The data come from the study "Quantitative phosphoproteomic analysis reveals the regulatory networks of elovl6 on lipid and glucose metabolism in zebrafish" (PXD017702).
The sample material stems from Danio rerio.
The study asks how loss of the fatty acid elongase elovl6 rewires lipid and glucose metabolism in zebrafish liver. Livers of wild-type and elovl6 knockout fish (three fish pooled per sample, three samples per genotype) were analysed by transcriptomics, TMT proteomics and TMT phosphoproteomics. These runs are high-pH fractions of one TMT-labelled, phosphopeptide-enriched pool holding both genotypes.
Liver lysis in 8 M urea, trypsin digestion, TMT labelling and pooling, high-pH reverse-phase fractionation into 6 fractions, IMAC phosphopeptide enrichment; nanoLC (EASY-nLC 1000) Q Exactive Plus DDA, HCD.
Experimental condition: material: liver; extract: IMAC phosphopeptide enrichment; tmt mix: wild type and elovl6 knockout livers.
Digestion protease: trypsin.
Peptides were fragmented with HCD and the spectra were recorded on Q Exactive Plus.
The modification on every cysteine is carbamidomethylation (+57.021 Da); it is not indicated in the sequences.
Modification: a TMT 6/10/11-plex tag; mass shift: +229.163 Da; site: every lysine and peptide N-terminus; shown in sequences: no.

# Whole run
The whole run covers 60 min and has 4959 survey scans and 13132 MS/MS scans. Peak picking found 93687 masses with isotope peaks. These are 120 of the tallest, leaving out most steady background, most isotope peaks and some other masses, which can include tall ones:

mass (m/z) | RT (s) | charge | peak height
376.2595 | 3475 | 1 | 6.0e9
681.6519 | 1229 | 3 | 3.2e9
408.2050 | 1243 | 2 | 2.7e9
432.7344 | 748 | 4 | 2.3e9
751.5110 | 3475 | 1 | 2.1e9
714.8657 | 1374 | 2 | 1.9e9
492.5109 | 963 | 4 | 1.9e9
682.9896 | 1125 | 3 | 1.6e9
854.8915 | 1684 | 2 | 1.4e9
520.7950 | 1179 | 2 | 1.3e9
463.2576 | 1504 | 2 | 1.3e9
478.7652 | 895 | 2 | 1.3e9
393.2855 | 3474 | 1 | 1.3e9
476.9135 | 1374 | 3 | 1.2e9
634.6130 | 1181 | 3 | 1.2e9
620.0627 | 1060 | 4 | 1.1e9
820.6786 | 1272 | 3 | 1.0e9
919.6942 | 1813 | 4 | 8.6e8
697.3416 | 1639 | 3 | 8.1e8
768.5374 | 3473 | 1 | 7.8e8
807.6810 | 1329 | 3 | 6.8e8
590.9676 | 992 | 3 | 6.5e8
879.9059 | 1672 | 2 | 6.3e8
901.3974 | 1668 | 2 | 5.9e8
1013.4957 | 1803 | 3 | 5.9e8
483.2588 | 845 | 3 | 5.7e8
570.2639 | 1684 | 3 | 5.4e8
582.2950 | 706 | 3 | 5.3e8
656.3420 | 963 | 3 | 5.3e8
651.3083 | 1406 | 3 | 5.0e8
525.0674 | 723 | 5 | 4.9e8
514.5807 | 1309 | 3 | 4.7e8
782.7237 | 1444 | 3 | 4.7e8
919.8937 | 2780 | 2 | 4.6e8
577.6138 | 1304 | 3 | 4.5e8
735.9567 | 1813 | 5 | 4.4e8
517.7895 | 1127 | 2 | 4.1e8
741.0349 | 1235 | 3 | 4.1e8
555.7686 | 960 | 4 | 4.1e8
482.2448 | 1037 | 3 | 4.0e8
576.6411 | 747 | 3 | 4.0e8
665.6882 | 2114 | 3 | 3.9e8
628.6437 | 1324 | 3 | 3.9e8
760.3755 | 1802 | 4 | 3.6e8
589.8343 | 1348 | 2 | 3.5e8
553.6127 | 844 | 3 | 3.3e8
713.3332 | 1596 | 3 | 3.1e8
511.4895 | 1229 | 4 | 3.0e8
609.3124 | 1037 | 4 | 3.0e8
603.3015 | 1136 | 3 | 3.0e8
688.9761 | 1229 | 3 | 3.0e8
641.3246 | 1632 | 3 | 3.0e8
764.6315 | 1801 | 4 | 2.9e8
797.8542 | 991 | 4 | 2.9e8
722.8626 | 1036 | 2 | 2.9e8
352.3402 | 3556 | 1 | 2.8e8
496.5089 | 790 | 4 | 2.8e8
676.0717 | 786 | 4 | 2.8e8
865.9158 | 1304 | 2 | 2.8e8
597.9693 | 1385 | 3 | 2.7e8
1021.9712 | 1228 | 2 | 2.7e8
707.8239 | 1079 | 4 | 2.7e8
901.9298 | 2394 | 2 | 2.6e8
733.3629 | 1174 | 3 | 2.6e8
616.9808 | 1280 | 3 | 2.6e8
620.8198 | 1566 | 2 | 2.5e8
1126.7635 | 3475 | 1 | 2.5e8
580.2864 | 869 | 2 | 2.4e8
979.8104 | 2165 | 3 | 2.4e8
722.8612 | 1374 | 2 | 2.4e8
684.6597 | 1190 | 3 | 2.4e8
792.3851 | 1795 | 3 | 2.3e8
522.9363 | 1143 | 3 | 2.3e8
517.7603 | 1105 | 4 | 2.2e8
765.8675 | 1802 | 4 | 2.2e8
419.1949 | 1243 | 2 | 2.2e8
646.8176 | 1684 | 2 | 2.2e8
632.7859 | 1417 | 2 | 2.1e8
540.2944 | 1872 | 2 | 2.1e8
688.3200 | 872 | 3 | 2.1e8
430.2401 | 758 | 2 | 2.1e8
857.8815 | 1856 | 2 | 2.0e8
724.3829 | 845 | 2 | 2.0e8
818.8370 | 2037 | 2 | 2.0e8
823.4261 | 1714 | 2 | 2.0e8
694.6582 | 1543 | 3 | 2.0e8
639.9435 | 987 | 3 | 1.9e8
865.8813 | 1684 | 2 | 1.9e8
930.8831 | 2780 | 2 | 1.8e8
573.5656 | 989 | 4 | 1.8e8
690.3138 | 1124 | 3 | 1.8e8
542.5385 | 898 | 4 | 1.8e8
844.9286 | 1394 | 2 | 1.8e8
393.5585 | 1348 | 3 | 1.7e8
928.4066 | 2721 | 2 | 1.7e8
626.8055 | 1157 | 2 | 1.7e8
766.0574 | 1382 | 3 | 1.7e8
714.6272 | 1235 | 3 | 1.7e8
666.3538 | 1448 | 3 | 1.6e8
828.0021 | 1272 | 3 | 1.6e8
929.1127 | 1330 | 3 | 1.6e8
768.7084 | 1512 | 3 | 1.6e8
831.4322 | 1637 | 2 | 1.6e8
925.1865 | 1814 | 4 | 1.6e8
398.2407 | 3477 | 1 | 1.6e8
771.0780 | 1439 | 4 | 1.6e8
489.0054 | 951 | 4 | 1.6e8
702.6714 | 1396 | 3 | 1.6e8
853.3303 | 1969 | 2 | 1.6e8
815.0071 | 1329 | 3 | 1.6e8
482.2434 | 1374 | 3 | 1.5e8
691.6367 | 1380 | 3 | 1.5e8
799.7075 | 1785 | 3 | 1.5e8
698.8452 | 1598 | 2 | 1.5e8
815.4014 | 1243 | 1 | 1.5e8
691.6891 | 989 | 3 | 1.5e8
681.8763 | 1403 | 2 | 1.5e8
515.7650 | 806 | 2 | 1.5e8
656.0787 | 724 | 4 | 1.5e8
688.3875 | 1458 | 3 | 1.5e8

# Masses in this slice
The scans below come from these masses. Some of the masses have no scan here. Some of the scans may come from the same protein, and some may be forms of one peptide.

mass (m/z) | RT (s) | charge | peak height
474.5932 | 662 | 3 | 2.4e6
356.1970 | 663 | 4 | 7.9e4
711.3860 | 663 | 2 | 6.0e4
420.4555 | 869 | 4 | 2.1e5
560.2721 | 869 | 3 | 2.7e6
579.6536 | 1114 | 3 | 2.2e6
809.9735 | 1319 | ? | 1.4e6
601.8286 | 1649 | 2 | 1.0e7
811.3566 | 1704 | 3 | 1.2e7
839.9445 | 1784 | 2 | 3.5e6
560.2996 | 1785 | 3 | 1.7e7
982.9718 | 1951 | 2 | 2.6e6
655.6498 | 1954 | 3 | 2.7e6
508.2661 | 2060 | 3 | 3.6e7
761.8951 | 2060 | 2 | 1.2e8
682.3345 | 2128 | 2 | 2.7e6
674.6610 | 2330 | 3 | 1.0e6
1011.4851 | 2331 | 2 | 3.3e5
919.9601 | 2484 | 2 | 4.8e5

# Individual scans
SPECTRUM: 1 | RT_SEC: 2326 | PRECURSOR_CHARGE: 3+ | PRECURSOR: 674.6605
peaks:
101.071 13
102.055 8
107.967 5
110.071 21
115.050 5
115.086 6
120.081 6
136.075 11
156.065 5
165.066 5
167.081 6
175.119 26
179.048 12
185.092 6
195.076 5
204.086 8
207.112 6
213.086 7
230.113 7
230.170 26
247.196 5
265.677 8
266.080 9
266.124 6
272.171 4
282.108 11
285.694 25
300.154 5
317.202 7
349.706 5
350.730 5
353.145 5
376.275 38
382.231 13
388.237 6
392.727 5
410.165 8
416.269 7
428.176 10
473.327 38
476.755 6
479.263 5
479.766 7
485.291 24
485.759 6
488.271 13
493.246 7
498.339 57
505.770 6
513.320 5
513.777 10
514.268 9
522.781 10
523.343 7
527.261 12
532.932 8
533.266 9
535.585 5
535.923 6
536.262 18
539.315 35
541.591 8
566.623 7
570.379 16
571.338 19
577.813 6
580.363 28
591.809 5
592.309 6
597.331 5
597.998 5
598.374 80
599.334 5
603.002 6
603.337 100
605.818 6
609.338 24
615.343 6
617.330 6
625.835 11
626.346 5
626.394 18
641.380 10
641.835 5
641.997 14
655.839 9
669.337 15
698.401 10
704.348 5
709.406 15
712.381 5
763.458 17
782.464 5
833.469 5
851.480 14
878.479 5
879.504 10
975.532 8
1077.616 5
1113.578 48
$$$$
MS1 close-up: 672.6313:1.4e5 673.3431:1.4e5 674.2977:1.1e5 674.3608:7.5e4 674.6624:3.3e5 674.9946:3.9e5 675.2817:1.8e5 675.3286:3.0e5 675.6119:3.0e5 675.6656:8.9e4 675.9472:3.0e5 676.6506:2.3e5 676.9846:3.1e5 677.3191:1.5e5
ID: SVS[Phospho]LPSS[Phospho]PDHQPLLR [good, 90%]; alternatively SVSLPS[Phospho]S[Phospho]PDHQPLLR [speculative, 5%]
The fragments leave the site open.
Peak assignments under the best match: b4-98 = 598.374, y4 = 498.339, y1 = 175.119, whole tag = 230.170, b3-98 = 485.291, imm. H = 110.071, y5 = 626.394, y6 = 763.458, parent-98(3+) = 641.997, y8(2+) = 488.271, imm. Q = 101.071, y6(2+) = 382.231, y9-98(2+) = 522.781, y8 = 975.532, b1 = 317.202, b2 = 416.269, b6-98 = 782.464, y7 = 878.479, y8-18(2+) = 479.263

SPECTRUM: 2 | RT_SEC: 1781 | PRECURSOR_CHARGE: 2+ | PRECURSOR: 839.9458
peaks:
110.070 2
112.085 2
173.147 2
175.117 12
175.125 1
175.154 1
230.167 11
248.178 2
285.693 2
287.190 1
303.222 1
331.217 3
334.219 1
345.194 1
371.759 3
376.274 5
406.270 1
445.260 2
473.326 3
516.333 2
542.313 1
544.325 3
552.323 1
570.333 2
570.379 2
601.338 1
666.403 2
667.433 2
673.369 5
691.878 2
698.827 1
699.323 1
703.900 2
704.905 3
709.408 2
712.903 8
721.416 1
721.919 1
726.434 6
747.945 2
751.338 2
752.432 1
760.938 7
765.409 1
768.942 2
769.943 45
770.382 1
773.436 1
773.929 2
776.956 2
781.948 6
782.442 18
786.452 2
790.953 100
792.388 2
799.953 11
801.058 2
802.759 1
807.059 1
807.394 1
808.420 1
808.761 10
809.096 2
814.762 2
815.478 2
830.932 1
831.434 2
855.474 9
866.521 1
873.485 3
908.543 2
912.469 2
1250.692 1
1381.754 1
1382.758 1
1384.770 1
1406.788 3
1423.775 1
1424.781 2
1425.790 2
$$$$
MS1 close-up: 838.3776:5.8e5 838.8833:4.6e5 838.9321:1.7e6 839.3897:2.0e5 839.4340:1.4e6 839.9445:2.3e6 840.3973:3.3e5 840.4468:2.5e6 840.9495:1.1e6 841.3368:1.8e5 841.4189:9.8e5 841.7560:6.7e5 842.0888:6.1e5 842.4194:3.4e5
ID: TNVELS[Phospho]PGQLRR [firm, 99%]
Peak assignments: parent-98(2+) = 790.953, y1 = 175.117, whole tag = 230.167, b6-98 = 855.474, y6 = 726.434, b4 = 673.369, b1 = 331.217, b11-98 = 1406.788, b3 = 544.325, b2 = 445.260, imm. R-17 = 112.085, b5 = 786.452, parent-17(2+) = 831.434, a3 = 516.333, b11-98(2+) = 703.900, y6-17 = 709.408, y8-98 = 908.543, internal PGQLR = 552.323, parent-18(2+) = 830.932, a1 = 303.222, b10-98 = 1250.692

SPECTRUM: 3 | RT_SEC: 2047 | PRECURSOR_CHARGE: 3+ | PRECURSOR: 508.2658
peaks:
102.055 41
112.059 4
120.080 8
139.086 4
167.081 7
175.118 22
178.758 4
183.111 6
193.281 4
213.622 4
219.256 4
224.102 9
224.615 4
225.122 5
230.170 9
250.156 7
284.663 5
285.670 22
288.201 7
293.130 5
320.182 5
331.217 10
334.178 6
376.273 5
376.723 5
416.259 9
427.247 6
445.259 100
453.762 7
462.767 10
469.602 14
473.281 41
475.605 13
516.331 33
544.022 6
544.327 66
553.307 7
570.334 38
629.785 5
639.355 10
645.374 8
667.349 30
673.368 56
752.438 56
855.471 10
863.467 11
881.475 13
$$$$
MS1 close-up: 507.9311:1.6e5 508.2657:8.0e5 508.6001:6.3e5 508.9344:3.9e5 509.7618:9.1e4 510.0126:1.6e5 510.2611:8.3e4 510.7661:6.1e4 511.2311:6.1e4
Against scan 2, the neutral mass is about 156.10 Da lighter. Recurring here: that scan's b1, b2, b3, b4 and y1. Shifted by that mass: that scan's y6 to 570.334 (y5 here).
ID: TNVELS[Phospho]PGQLR [firm, 99%]
Peak assignments: b2 = 445.259, b3 = 544.327, y7-98 = 752.438, b4 = 673.368, y4 = 473.281, imm. E = 102.055, y5 = 570.334, a3 = 516.331, y1 = 175.118, y5(2+) = 285.670, y8-98 = 881.475, parent-98(3+) = 475.605, b1 = 331.217, y6-98 = 639.355, b6-98 = 855.471, y3 = 416.259, whole tag = 230.170, a4 = 645.374, y5-17 = 553.307, y2 = 288.201, b2-18 = 427.247, y7-98(2+) = 376.723, y6-98(2+) = 320.182

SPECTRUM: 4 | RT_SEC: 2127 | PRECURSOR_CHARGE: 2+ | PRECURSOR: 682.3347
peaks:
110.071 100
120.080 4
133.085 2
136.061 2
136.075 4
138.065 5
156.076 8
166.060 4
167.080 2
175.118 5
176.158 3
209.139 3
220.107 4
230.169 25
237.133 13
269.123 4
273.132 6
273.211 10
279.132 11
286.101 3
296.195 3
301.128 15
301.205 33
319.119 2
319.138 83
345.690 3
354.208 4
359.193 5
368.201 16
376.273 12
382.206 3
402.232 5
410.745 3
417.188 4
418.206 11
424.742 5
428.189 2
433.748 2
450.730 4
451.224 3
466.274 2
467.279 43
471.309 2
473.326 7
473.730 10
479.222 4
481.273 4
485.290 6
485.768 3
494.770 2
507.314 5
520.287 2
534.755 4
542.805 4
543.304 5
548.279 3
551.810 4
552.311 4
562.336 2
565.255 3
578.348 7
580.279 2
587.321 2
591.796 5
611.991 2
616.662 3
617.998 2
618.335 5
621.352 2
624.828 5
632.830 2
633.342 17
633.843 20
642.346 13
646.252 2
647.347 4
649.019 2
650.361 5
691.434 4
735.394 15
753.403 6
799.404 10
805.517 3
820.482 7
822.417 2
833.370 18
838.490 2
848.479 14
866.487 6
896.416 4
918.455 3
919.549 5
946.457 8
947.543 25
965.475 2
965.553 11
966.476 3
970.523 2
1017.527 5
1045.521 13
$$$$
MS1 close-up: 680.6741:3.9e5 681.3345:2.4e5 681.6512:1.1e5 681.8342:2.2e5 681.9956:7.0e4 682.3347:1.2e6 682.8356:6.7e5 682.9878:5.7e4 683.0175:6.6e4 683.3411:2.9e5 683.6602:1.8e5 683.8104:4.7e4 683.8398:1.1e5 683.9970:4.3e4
ID: APS[Phospho]PGNIVHY [firm, 99%]
Peak assignments: imm. H = 110.071, y2 = 319.138, b3-98 = 467.279, b1 = 301.205, whole tag = 230.169, b8-98 = 947.543, parent-98(2+) 13C = 633.843, b6 = 833.370, parent-98(2+) = 633.342, y2-18 = 301.128, b6-98 = 735.394, b7-98 = 848.479, b8 = 1045.521, internal VH = 237.133, y3 = 418.206, y7 = 799.404, a1 = 273.211, b7 = 946.457, b9(2+) = 591.796, a8 = 1017.527, b9-98(2+) 13C = 543.304, internal PGNIVH = 618.335, imm. Y = 136.075, internal PGN = 269.123, b9-98(2+) = 542.805, internal PGNIV = 481.273, internal VH-28 = 209.139, a7 = 918.455, internal PGNI = 382.206, b3 = 565.255, y9-98 13C = 966.476, y9-98 = 965.475, b5-98 = 621.352, internal PS[Phospho]PGNI = 646.252

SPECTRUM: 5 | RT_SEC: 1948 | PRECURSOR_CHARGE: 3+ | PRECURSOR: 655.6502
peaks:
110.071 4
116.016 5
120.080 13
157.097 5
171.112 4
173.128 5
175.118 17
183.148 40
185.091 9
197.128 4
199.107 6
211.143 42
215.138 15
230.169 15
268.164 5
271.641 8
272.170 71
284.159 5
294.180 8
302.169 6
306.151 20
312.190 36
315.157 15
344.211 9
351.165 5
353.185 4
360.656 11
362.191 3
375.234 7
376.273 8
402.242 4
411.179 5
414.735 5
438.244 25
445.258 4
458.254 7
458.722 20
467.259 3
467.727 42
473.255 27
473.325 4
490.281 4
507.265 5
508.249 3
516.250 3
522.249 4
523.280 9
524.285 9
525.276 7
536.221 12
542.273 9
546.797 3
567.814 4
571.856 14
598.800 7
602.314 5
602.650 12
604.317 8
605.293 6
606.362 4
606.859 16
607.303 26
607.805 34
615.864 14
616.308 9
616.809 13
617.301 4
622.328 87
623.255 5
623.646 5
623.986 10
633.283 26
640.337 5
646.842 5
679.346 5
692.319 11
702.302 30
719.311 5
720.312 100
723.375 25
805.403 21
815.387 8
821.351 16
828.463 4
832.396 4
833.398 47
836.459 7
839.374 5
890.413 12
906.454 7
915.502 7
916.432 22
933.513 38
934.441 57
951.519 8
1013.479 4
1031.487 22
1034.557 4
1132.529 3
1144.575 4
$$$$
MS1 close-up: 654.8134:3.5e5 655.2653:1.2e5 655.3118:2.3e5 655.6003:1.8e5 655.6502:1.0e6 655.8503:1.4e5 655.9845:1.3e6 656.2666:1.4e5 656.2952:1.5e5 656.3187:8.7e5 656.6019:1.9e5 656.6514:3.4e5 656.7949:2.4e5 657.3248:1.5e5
ID: NECSITPLTPSPS[Phospho]PR [firm, 99%]
Peak assignments: b4 = 720.312, y6-98 = 622.328, y2 = 272.170, b6 = 934.441, b5 = 833.398, y8(2+) = 467.727, internal PL = 211.143, internal PL-28 = 183.148, y9-98 = 933.513, internal ITP = 312.190, b4-18 = 702.302, b2 = 473.255, b3 = 633.283, y4-98 = 438.244, y7-98 = 723.375, b7 = 1031.487, b6-18 = 916.432, a5 = 805.403, y8-18(2+) = 458.722, y1 = 175.118, y7 = 821.351, whole tag = 230.169, internal IT = 215.138, y4 = 536.221, a4 = 692.319, y6(2+) = 360.656, internal PS = 185.091, b1 = 344.211, b5-18 = 815.387, internal ITP-18 = 294.180, y8-98 = 836.459, y5-98 = 525.276, a6 = 906.454, a3 = 605.293, internal TP = 199.107, internal SIT = 302.169, y5 = 623.255, y7(2+) = 411.179, internal PS-28 = 157.097, internal SIT-18 = 284.159, b7-18 = 1013.479, internal TP-28 = 171.112, internal IT-18 = 197.128, y10-98 = 1034.557, a2 = 445.258, b8 = 1144.575, y9-98(2+) = 467.259, y7-98(2+) = 362.191, y9(2+) = 516.250, y10 = 1132.529

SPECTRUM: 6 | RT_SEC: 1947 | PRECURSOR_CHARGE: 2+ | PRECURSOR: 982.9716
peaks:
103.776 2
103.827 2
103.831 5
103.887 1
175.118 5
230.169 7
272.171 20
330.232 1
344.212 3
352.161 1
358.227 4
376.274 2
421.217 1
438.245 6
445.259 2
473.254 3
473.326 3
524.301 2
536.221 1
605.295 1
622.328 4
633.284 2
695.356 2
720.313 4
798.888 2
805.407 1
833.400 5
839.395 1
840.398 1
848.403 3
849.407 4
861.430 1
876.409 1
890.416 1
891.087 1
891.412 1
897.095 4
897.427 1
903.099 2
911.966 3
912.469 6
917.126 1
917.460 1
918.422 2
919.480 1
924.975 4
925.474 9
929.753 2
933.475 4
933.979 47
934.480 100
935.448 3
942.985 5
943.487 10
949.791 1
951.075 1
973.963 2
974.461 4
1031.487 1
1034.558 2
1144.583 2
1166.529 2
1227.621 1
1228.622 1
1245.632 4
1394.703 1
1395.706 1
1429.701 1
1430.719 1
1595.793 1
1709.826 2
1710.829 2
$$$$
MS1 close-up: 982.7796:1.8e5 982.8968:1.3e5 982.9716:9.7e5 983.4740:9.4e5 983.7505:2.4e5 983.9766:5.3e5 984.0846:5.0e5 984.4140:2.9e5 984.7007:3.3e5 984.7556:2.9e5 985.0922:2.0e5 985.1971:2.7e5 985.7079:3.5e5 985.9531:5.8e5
Same neutral mass as scan 5, in a different charge state and at about the same time. The peaks in common include that scan's b2, b3, b4, b5, b8, y1, y2 and y4.
ID: NECSITPLTPSPS[Phospho]PR [firm, 98%]
Peak assignments: parent-98(2+) 13C = 934.480, parent-98(2+) = 933.979, y2 = 272.171, whole tag = 230.169, y4-98 = 438.245, y1 = 175.118, b5 = 833.400, b4 = 720.313, y6-98 = 622.328, parent-17(2+) = 974.461, b9 = 1245.632, b1 = 344.212, b2 = 473.254, b8 = 1144.583, b3 = 633.284, y10-98 = 1034.558, parent-18(2+) = 973.963, a2 = 445.259, a5 = 805.407, b13-98 = 1595.793, b11 = 1429.701, y4 = 536.221, a3 = 605.295, y13-98 13C = 1395.706, b9-18 13C = 1228.622, y13-98 = 1394.703, b9-18 = 1227.621

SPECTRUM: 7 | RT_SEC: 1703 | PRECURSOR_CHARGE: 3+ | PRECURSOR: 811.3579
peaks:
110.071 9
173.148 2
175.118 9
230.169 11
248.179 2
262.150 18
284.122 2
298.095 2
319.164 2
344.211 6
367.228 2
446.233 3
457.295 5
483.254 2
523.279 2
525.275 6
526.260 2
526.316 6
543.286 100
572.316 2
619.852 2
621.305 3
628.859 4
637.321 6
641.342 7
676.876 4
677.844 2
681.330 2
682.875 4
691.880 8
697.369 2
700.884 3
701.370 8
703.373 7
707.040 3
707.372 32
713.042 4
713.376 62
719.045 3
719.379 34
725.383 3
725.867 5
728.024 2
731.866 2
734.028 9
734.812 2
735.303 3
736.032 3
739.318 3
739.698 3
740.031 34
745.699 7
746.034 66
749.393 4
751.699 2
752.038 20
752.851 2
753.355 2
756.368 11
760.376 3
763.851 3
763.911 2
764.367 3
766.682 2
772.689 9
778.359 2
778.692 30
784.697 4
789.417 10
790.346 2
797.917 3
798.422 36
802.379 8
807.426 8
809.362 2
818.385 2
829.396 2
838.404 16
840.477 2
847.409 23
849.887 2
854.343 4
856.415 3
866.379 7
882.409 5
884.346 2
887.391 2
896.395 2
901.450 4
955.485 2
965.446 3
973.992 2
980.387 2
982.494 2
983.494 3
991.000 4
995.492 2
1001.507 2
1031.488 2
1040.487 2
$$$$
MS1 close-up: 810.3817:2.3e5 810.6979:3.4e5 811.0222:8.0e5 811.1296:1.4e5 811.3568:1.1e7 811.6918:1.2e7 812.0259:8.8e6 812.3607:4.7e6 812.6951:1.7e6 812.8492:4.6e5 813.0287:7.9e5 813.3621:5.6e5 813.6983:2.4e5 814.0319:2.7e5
ID: NLS[Phospho]DDGS[Phospho]LKSSS[Phospho]PPSSR [fair, 65%]; alternatively NLS[Phospho]DDGS[Phospho]LKS[Phospho]SSPPSSR [speculative, 20%]; alternatively NLS[Phospho]DDGS[Phospho]LKSS[Phospho]SPPSSR [speculative, 10%]
The fragments leave the site open.
Peak assignments under the best match: y5 = 543.286, parent-98(3+) = 778.692, y2 = 262.150, whole tag = 230.169, b5-98 = 756.368, y1 = 175.118, b4-98 = 641.342, b1 = 344.211, y5-18 = 525.275, b3-98 = 526.316, b9-98(2+) = 725.867, b2 = 457.295, b5 = 854.343, y10-98(2+) = 628.859, b4 = 739.318, y9(2+) = 621.305, y4 = 446.233, b12-98(2+) = 896.395, y10(2+) = 677.844, y5-17 = 526.260, b10-18(2+) = 809.362, b7-98 = 980.387, y8 = 884.346, y9-98(2+) = 572.316

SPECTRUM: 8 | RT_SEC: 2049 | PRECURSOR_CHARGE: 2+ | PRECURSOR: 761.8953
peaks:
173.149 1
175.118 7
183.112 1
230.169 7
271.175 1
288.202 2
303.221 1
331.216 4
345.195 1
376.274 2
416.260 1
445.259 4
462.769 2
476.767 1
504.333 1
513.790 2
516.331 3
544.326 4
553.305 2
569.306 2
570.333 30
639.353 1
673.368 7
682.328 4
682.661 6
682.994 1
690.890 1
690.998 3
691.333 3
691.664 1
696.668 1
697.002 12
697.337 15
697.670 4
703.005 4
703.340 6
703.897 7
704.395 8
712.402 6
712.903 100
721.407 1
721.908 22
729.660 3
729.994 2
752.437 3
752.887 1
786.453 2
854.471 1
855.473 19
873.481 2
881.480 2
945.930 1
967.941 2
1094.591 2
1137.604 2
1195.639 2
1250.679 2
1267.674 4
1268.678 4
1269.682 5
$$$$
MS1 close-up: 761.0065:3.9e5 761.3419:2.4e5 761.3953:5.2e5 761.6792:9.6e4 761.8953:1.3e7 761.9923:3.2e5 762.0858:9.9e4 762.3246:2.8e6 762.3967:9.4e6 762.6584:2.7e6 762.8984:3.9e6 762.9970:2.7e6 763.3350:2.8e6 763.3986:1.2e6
Same neutral mass as scan 3, in a different charge state and at about the same time. Recurring here: scan 3's b1, b2, b3, b4, y1, y2, y3 and y5.
ID: TNVELS[Phospho]PGQLR [firm, 99%]
Peak assignments: parent-98(2+) = 712.903, y5 = 570.333, b6-98 = 855.473, y1 = 175.118, b4 = 673.368, whole tag = 230.169, b2 = 445.259, b1 = 331.216, b3 = 544.326, y7-98 = 752.437, a3 = 516.331, b5 = 786.453, y2 = 288.202, y8-98 = 881.480, y10-98 = 1094.591, y5-17 = 553.305, b9-98 = 1137.604, b10-98 = 1250.679, parent-18(2+) = 752.887, y2-17 = 271.175, y6-98 = 639.353, a1 = 303.221, y3 = 416.260

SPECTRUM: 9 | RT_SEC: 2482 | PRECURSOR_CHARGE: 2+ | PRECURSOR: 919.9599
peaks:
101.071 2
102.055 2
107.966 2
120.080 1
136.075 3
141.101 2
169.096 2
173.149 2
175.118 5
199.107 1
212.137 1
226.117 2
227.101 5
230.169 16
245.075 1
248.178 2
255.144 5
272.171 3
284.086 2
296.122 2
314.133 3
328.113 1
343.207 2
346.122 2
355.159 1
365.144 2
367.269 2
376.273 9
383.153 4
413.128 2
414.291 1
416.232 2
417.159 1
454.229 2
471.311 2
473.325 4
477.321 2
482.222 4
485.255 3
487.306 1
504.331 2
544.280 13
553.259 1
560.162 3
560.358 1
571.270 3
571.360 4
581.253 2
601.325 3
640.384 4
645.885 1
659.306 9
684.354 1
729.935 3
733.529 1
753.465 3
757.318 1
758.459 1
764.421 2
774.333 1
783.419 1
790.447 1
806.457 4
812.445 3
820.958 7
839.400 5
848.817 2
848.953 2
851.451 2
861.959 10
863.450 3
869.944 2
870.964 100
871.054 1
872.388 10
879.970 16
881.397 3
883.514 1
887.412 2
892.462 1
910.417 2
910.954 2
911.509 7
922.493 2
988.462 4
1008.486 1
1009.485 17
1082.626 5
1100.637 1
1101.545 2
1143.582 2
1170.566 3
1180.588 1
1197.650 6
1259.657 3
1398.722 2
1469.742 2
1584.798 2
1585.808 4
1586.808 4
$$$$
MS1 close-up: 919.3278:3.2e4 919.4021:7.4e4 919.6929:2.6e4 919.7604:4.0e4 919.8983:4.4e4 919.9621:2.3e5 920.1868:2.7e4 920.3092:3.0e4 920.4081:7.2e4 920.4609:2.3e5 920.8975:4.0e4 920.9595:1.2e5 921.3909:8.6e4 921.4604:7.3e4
ID: no confident match

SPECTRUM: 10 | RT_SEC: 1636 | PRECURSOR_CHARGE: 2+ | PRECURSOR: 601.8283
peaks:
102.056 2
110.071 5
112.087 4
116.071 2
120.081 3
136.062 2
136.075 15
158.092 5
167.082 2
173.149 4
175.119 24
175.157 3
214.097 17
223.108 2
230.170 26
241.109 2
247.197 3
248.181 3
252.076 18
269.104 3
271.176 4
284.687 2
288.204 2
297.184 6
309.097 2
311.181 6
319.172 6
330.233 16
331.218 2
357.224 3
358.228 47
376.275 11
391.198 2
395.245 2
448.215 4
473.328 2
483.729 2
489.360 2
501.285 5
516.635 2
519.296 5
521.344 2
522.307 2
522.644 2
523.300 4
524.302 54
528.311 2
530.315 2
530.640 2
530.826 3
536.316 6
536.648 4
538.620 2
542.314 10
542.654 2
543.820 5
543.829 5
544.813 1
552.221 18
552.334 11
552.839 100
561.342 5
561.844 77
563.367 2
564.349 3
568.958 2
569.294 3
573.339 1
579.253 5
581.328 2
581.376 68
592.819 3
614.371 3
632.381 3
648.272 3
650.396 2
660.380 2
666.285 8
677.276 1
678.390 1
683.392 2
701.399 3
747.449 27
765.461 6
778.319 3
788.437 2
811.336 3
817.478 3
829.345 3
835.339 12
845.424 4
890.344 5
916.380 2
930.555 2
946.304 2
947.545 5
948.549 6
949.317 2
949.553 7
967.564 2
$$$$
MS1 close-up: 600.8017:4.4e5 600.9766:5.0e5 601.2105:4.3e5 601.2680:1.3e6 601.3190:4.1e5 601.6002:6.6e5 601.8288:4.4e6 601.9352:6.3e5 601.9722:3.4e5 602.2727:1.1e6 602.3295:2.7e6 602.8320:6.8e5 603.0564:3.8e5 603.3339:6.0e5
ID: QPS[Phospho]PPVLR [fair, 80%]
Peak assignments: parent-98(2+) = 552.839, y5 = 581.376, b3-98 = 524.302, b1 = 358.228, y7-98 = 747.449, whole tag = 230.170, y1 = 175.119, a1 = 330.233, y1-17 = 158.092, imm. R-17 = 112.087, y2-17 = 271.176, y7 = 845.424, b6-98 = 817.478, y5-17 = 564.349, parent-18(2+) = 592.819, b7-98 = 930.555, y6-98 = 650.396, y2 = 288.204

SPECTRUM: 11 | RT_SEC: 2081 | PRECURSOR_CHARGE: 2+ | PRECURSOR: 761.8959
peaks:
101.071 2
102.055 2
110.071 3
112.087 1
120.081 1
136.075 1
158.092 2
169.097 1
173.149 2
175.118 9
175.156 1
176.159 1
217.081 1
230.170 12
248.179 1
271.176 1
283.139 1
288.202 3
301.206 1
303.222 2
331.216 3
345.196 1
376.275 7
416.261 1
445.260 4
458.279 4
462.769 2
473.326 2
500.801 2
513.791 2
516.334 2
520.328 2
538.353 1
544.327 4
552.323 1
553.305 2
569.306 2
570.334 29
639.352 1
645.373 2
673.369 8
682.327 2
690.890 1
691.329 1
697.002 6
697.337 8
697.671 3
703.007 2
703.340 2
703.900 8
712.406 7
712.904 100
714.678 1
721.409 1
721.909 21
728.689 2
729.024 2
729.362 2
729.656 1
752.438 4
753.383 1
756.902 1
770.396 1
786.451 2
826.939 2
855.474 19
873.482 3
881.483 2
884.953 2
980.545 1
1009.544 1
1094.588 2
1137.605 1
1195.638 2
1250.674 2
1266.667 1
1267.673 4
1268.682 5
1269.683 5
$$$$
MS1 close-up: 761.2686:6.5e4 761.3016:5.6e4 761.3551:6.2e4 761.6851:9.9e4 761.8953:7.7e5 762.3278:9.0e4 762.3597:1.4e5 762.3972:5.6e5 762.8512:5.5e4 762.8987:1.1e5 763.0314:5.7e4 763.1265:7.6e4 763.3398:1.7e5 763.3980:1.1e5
Same precursor as scan 8. The peaks in common include scan 8's b2, b3, b4, b5, y1, y2, y3 and y5.
ID: TNVELS[Phospho]PGQLR [firm, 99%]
Peak assignments: parent-98(2+) = 712.904, y5 = 570.334, b6-98 = 855.474, whole tag = 230.170, y1 = 175.118, b4 = 673.369, b3 = 544.327, b2 = 445.260, y7-98 = 752.438, b1 = 331.216, y2 = 288.202, imm. E = 102.055, b5 = 786.451, a3 = 516.334, imm. Q = 101.071, y5-17 = 553.305, y8-98 = 881.483, a1 = 303.222, y10-98 = 1094.588, a4 = 645.373, y1-17 = 158.092, y9-98 = 980.545, internal PGQ = 283.139, b9-98 = 1137.605, y2-17 = 271.176, y6-98 = 639.352, parent-17(2+) = 753.383, b8-98 = 1009.544, y3 = 416.261, imm. R-17 = 112.087

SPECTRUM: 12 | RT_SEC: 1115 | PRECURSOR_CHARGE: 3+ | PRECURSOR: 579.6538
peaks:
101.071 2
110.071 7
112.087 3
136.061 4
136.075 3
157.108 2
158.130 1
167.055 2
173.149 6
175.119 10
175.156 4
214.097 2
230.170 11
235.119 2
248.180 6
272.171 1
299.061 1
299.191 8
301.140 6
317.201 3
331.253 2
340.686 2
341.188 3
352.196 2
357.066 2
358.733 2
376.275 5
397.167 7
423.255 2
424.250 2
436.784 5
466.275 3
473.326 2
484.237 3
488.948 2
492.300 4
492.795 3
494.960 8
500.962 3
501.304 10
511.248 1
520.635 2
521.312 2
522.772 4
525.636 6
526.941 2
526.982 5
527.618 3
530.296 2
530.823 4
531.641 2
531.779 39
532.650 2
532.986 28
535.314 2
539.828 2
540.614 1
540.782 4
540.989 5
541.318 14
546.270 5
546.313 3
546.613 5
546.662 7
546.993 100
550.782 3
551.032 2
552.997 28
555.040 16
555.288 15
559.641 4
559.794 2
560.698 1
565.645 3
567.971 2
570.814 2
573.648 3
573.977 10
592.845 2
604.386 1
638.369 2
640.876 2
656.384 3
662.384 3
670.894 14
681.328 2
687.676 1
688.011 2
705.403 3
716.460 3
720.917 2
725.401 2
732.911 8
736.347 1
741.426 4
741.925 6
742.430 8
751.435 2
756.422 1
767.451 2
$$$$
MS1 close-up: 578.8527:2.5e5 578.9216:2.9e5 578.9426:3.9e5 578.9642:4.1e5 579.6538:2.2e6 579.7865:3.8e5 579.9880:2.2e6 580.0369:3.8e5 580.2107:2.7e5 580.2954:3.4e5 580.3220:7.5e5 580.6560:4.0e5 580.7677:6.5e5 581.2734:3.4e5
ID: unassigned

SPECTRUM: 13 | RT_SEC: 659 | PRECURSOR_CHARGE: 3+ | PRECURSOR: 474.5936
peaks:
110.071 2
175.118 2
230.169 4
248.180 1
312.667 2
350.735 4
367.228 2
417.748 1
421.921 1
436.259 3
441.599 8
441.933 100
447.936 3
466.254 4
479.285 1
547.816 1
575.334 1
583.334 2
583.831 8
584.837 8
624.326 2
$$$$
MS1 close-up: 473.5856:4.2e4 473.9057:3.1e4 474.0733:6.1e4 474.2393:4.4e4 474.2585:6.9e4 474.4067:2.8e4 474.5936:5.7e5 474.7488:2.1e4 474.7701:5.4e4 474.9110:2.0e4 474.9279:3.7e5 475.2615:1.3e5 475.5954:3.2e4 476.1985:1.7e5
ID: HQEVKS[Phospho]R [good, 90%]
Peak assignments: parent-98(3+) = 441.933, y4-98(2+) = 350.735, whole tag = 230.169, b1 = 367.228, imm. H = 110.071, b3 = 624.326, y1 = 175.118, b3(2+) = 312.667, y6-98(2+) = 479.285, b6-98(2+) = 575.334

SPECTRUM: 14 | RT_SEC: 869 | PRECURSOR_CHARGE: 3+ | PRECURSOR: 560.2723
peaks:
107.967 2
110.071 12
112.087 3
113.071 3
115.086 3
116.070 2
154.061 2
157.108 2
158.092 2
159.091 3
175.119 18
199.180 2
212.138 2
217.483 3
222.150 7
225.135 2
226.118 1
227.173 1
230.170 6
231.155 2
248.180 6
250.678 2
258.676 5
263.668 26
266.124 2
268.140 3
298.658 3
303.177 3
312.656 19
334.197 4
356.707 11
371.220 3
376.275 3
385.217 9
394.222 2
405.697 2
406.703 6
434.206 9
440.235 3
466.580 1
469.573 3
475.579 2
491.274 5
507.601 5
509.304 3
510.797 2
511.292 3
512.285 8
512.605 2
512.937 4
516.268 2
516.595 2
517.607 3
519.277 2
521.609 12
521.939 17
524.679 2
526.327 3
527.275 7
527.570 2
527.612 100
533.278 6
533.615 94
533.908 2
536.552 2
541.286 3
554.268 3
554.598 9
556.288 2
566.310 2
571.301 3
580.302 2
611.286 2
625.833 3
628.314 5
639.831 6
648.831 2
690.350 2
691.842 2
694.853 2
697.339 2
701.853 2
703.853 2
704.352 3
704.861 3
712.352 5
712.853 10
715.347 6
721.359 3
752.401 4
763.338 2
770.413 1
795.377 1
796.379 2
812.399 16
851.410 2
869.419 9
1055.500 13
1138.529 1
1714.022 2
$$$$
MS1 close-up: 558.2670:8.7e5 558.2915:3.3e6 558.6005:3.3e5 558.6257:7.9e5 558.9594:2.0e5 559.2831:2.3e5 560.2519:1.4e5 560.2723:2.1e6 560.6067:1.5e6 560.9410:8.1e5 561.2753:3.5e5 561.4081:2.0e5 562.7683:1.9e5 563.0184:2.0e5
ID: GRT[Phospho]WGPSSTHQR [firm, 99%]
Peak assignments: parent-98(3+) = 527.612, b3-98(2+) = 263.668, b3(2+) = 312.656, y1 = 175.119, y7 = 812.399, y9 = 1055.500, imm. H = 110.071, b4-98(2+) = 356.707, parent-17(3+) = 554.598, b5(2+) = 434.206, y8 = 869.419, b5-98(2+) = 385.217, b2(2+) = 222.150, y7(2+) = 406.703, y6 = 715.347, b10-98(2+) = 639.831, whole tag = 230.170, y5 = 628.314, b9-98(2+) = 571.301, y2 = 303.177, b3-98 = 526.327, imm. W = 159.091, y3 = 440.235, imm. R-17 = 112.087, b11-98(2+) 13C = 704.352, parent-18(3+) = 554.268, y4 = 541.286, b11-98(2+) = 703.853, b4(2+) = 405.697, y5-17 = 611.286, y6-18 = 697.339, y1-17 = 158.092, y8-18 = 851.410, y1-18 = 157.108, internal HQ = 266.124, b8 = 1138.529, y7-17 = 795.377

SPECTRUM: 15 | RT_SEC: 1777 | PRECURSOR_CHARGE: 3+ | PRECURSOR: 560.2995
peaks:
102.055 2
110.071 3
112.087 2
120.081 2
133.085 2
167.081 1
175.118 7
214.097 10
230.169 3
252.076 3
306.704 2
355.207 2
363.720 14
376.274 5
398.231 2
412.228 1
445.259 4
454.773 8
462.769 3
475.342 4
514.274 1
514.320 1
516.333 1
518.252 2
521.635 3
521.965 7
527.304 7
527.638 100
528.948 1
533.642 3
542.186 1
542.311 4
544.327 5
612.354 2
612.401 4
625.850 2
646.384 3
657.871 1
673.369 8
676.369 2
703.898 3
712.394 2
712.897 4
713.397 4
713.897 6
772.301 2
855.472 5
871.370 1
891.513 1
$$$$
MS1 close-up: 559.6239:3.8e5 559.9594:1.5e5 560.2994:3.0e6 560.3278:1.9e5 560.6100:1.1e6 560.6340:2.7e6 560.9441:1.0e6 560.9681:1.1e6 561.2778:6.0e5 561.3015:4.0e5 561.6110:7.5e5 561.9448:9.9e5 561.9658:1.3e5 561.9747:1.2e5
Same neutral mass as scan 2, at another charge and at about the same time. The peaks in common include scan 2's b2, b3, b4 and y1.
ID: TNVELS[Phospho]PGQLRR [firm, 99%]
Peak assignments: parent-98(3+) = 527.638, y6(2+) = 363.720, y8-98(2+) = 454.773, b4 = 673.369, b3-17 = 527.304, y1 = 175.118, b6-98 = 855.472, b3 = 544.327, b2 = 445.259, b11-98(2+) = 703.898, whole tag = 230.169, imm. E = 102.055, y11-98(2+) = 625.850, y7-98(2+) = 398.231, y5-17 = 612.354, y6-17(2+) = 355.207, imm. R-17 = 112.087, a3 = 516.333

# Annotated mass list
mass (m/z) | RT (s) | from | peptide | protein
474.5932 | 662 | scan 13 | HQEVKS[Phospho]R | Specifically androgen-regulated gene protein (A0A8M2B998)
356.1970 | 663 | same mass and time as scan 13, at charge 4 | HQEVKS[Phospho]R | Specifically androgen-regulated gene protein (A0A8M2B998)
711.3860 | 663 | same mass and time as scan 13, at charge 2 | HQEVKS[Phospho]R | Specifically androgen-regulated gene protein (A0A8M2B998)
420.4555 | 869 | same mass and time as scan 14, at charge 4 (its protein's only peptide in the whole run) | GRT[Phospho]WGPSSTHQR | map3k10 (rests on one peptide)
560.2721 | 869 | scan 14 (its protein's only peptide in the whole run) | GRT[Phospho]WGPSSTHQR | map3k10 (rests on one peptide)
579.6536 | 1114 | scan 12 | unknown | -
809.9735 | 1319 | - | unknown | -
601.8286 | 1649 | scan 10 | QPS[Phospho]PPVLR (uncertain) | prrc2c, if the peptide is right
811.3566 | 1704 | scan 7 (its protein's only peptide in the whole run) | NLS[Phospho]DDGS[Phospho]LKSSS[Phospho]PPSSR (site uncertain) | myo18ab (rests on one peptide)
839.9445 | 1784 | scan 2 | TNVELS[Phospho]PGQLRR | Specifically androgen-regulated gene protein (A0A8M2B998)
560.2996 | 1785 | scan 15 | TNVELS[Phospho]PGQLRR | Specifically androgen-regulated gene protein (A0A8M2B998)
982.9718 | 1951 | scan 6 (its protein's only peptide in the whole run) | NECSITPLTPSPS[Phospho]PR | hspa12b (rests on one peptide)
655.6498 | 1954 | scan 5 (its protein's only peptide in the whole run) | NECSITPLTPSPS[Phospho]PR | hspa12b (rests on one peptide)
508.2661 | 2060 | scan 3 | TNVELS[Phospho]PGQLR | Specifically androgen-regulated gene protein (A0A8M2B998)
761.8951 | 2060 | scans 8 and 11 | TNVELS[Phospho]PGQLR | Specifically androgen-regulated gene protein (A0A8M2B998)
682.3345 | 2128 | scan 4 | APS[Phospho]PGNIVHY | prrc2c
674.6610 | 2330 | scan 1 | SVS[Phospho]LPSS[Phospho]PDHQPLLR (site uncertain) | jcada
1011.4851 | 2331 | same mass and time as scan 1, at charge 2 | SVS[Phospho]LPSS[Phospho]PDHQPLLR (site uncertain) | jcada
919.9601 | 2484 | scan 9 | unknown | -

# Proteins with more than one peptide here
- Scans 2, 3, 8, 11, 13 and 15: 3 peptides of Specifically androgen-regulated gene protein (LOC101883471, A0A8M2B998). These scans cover residues 485-491 and 525-536 of its 609 residues.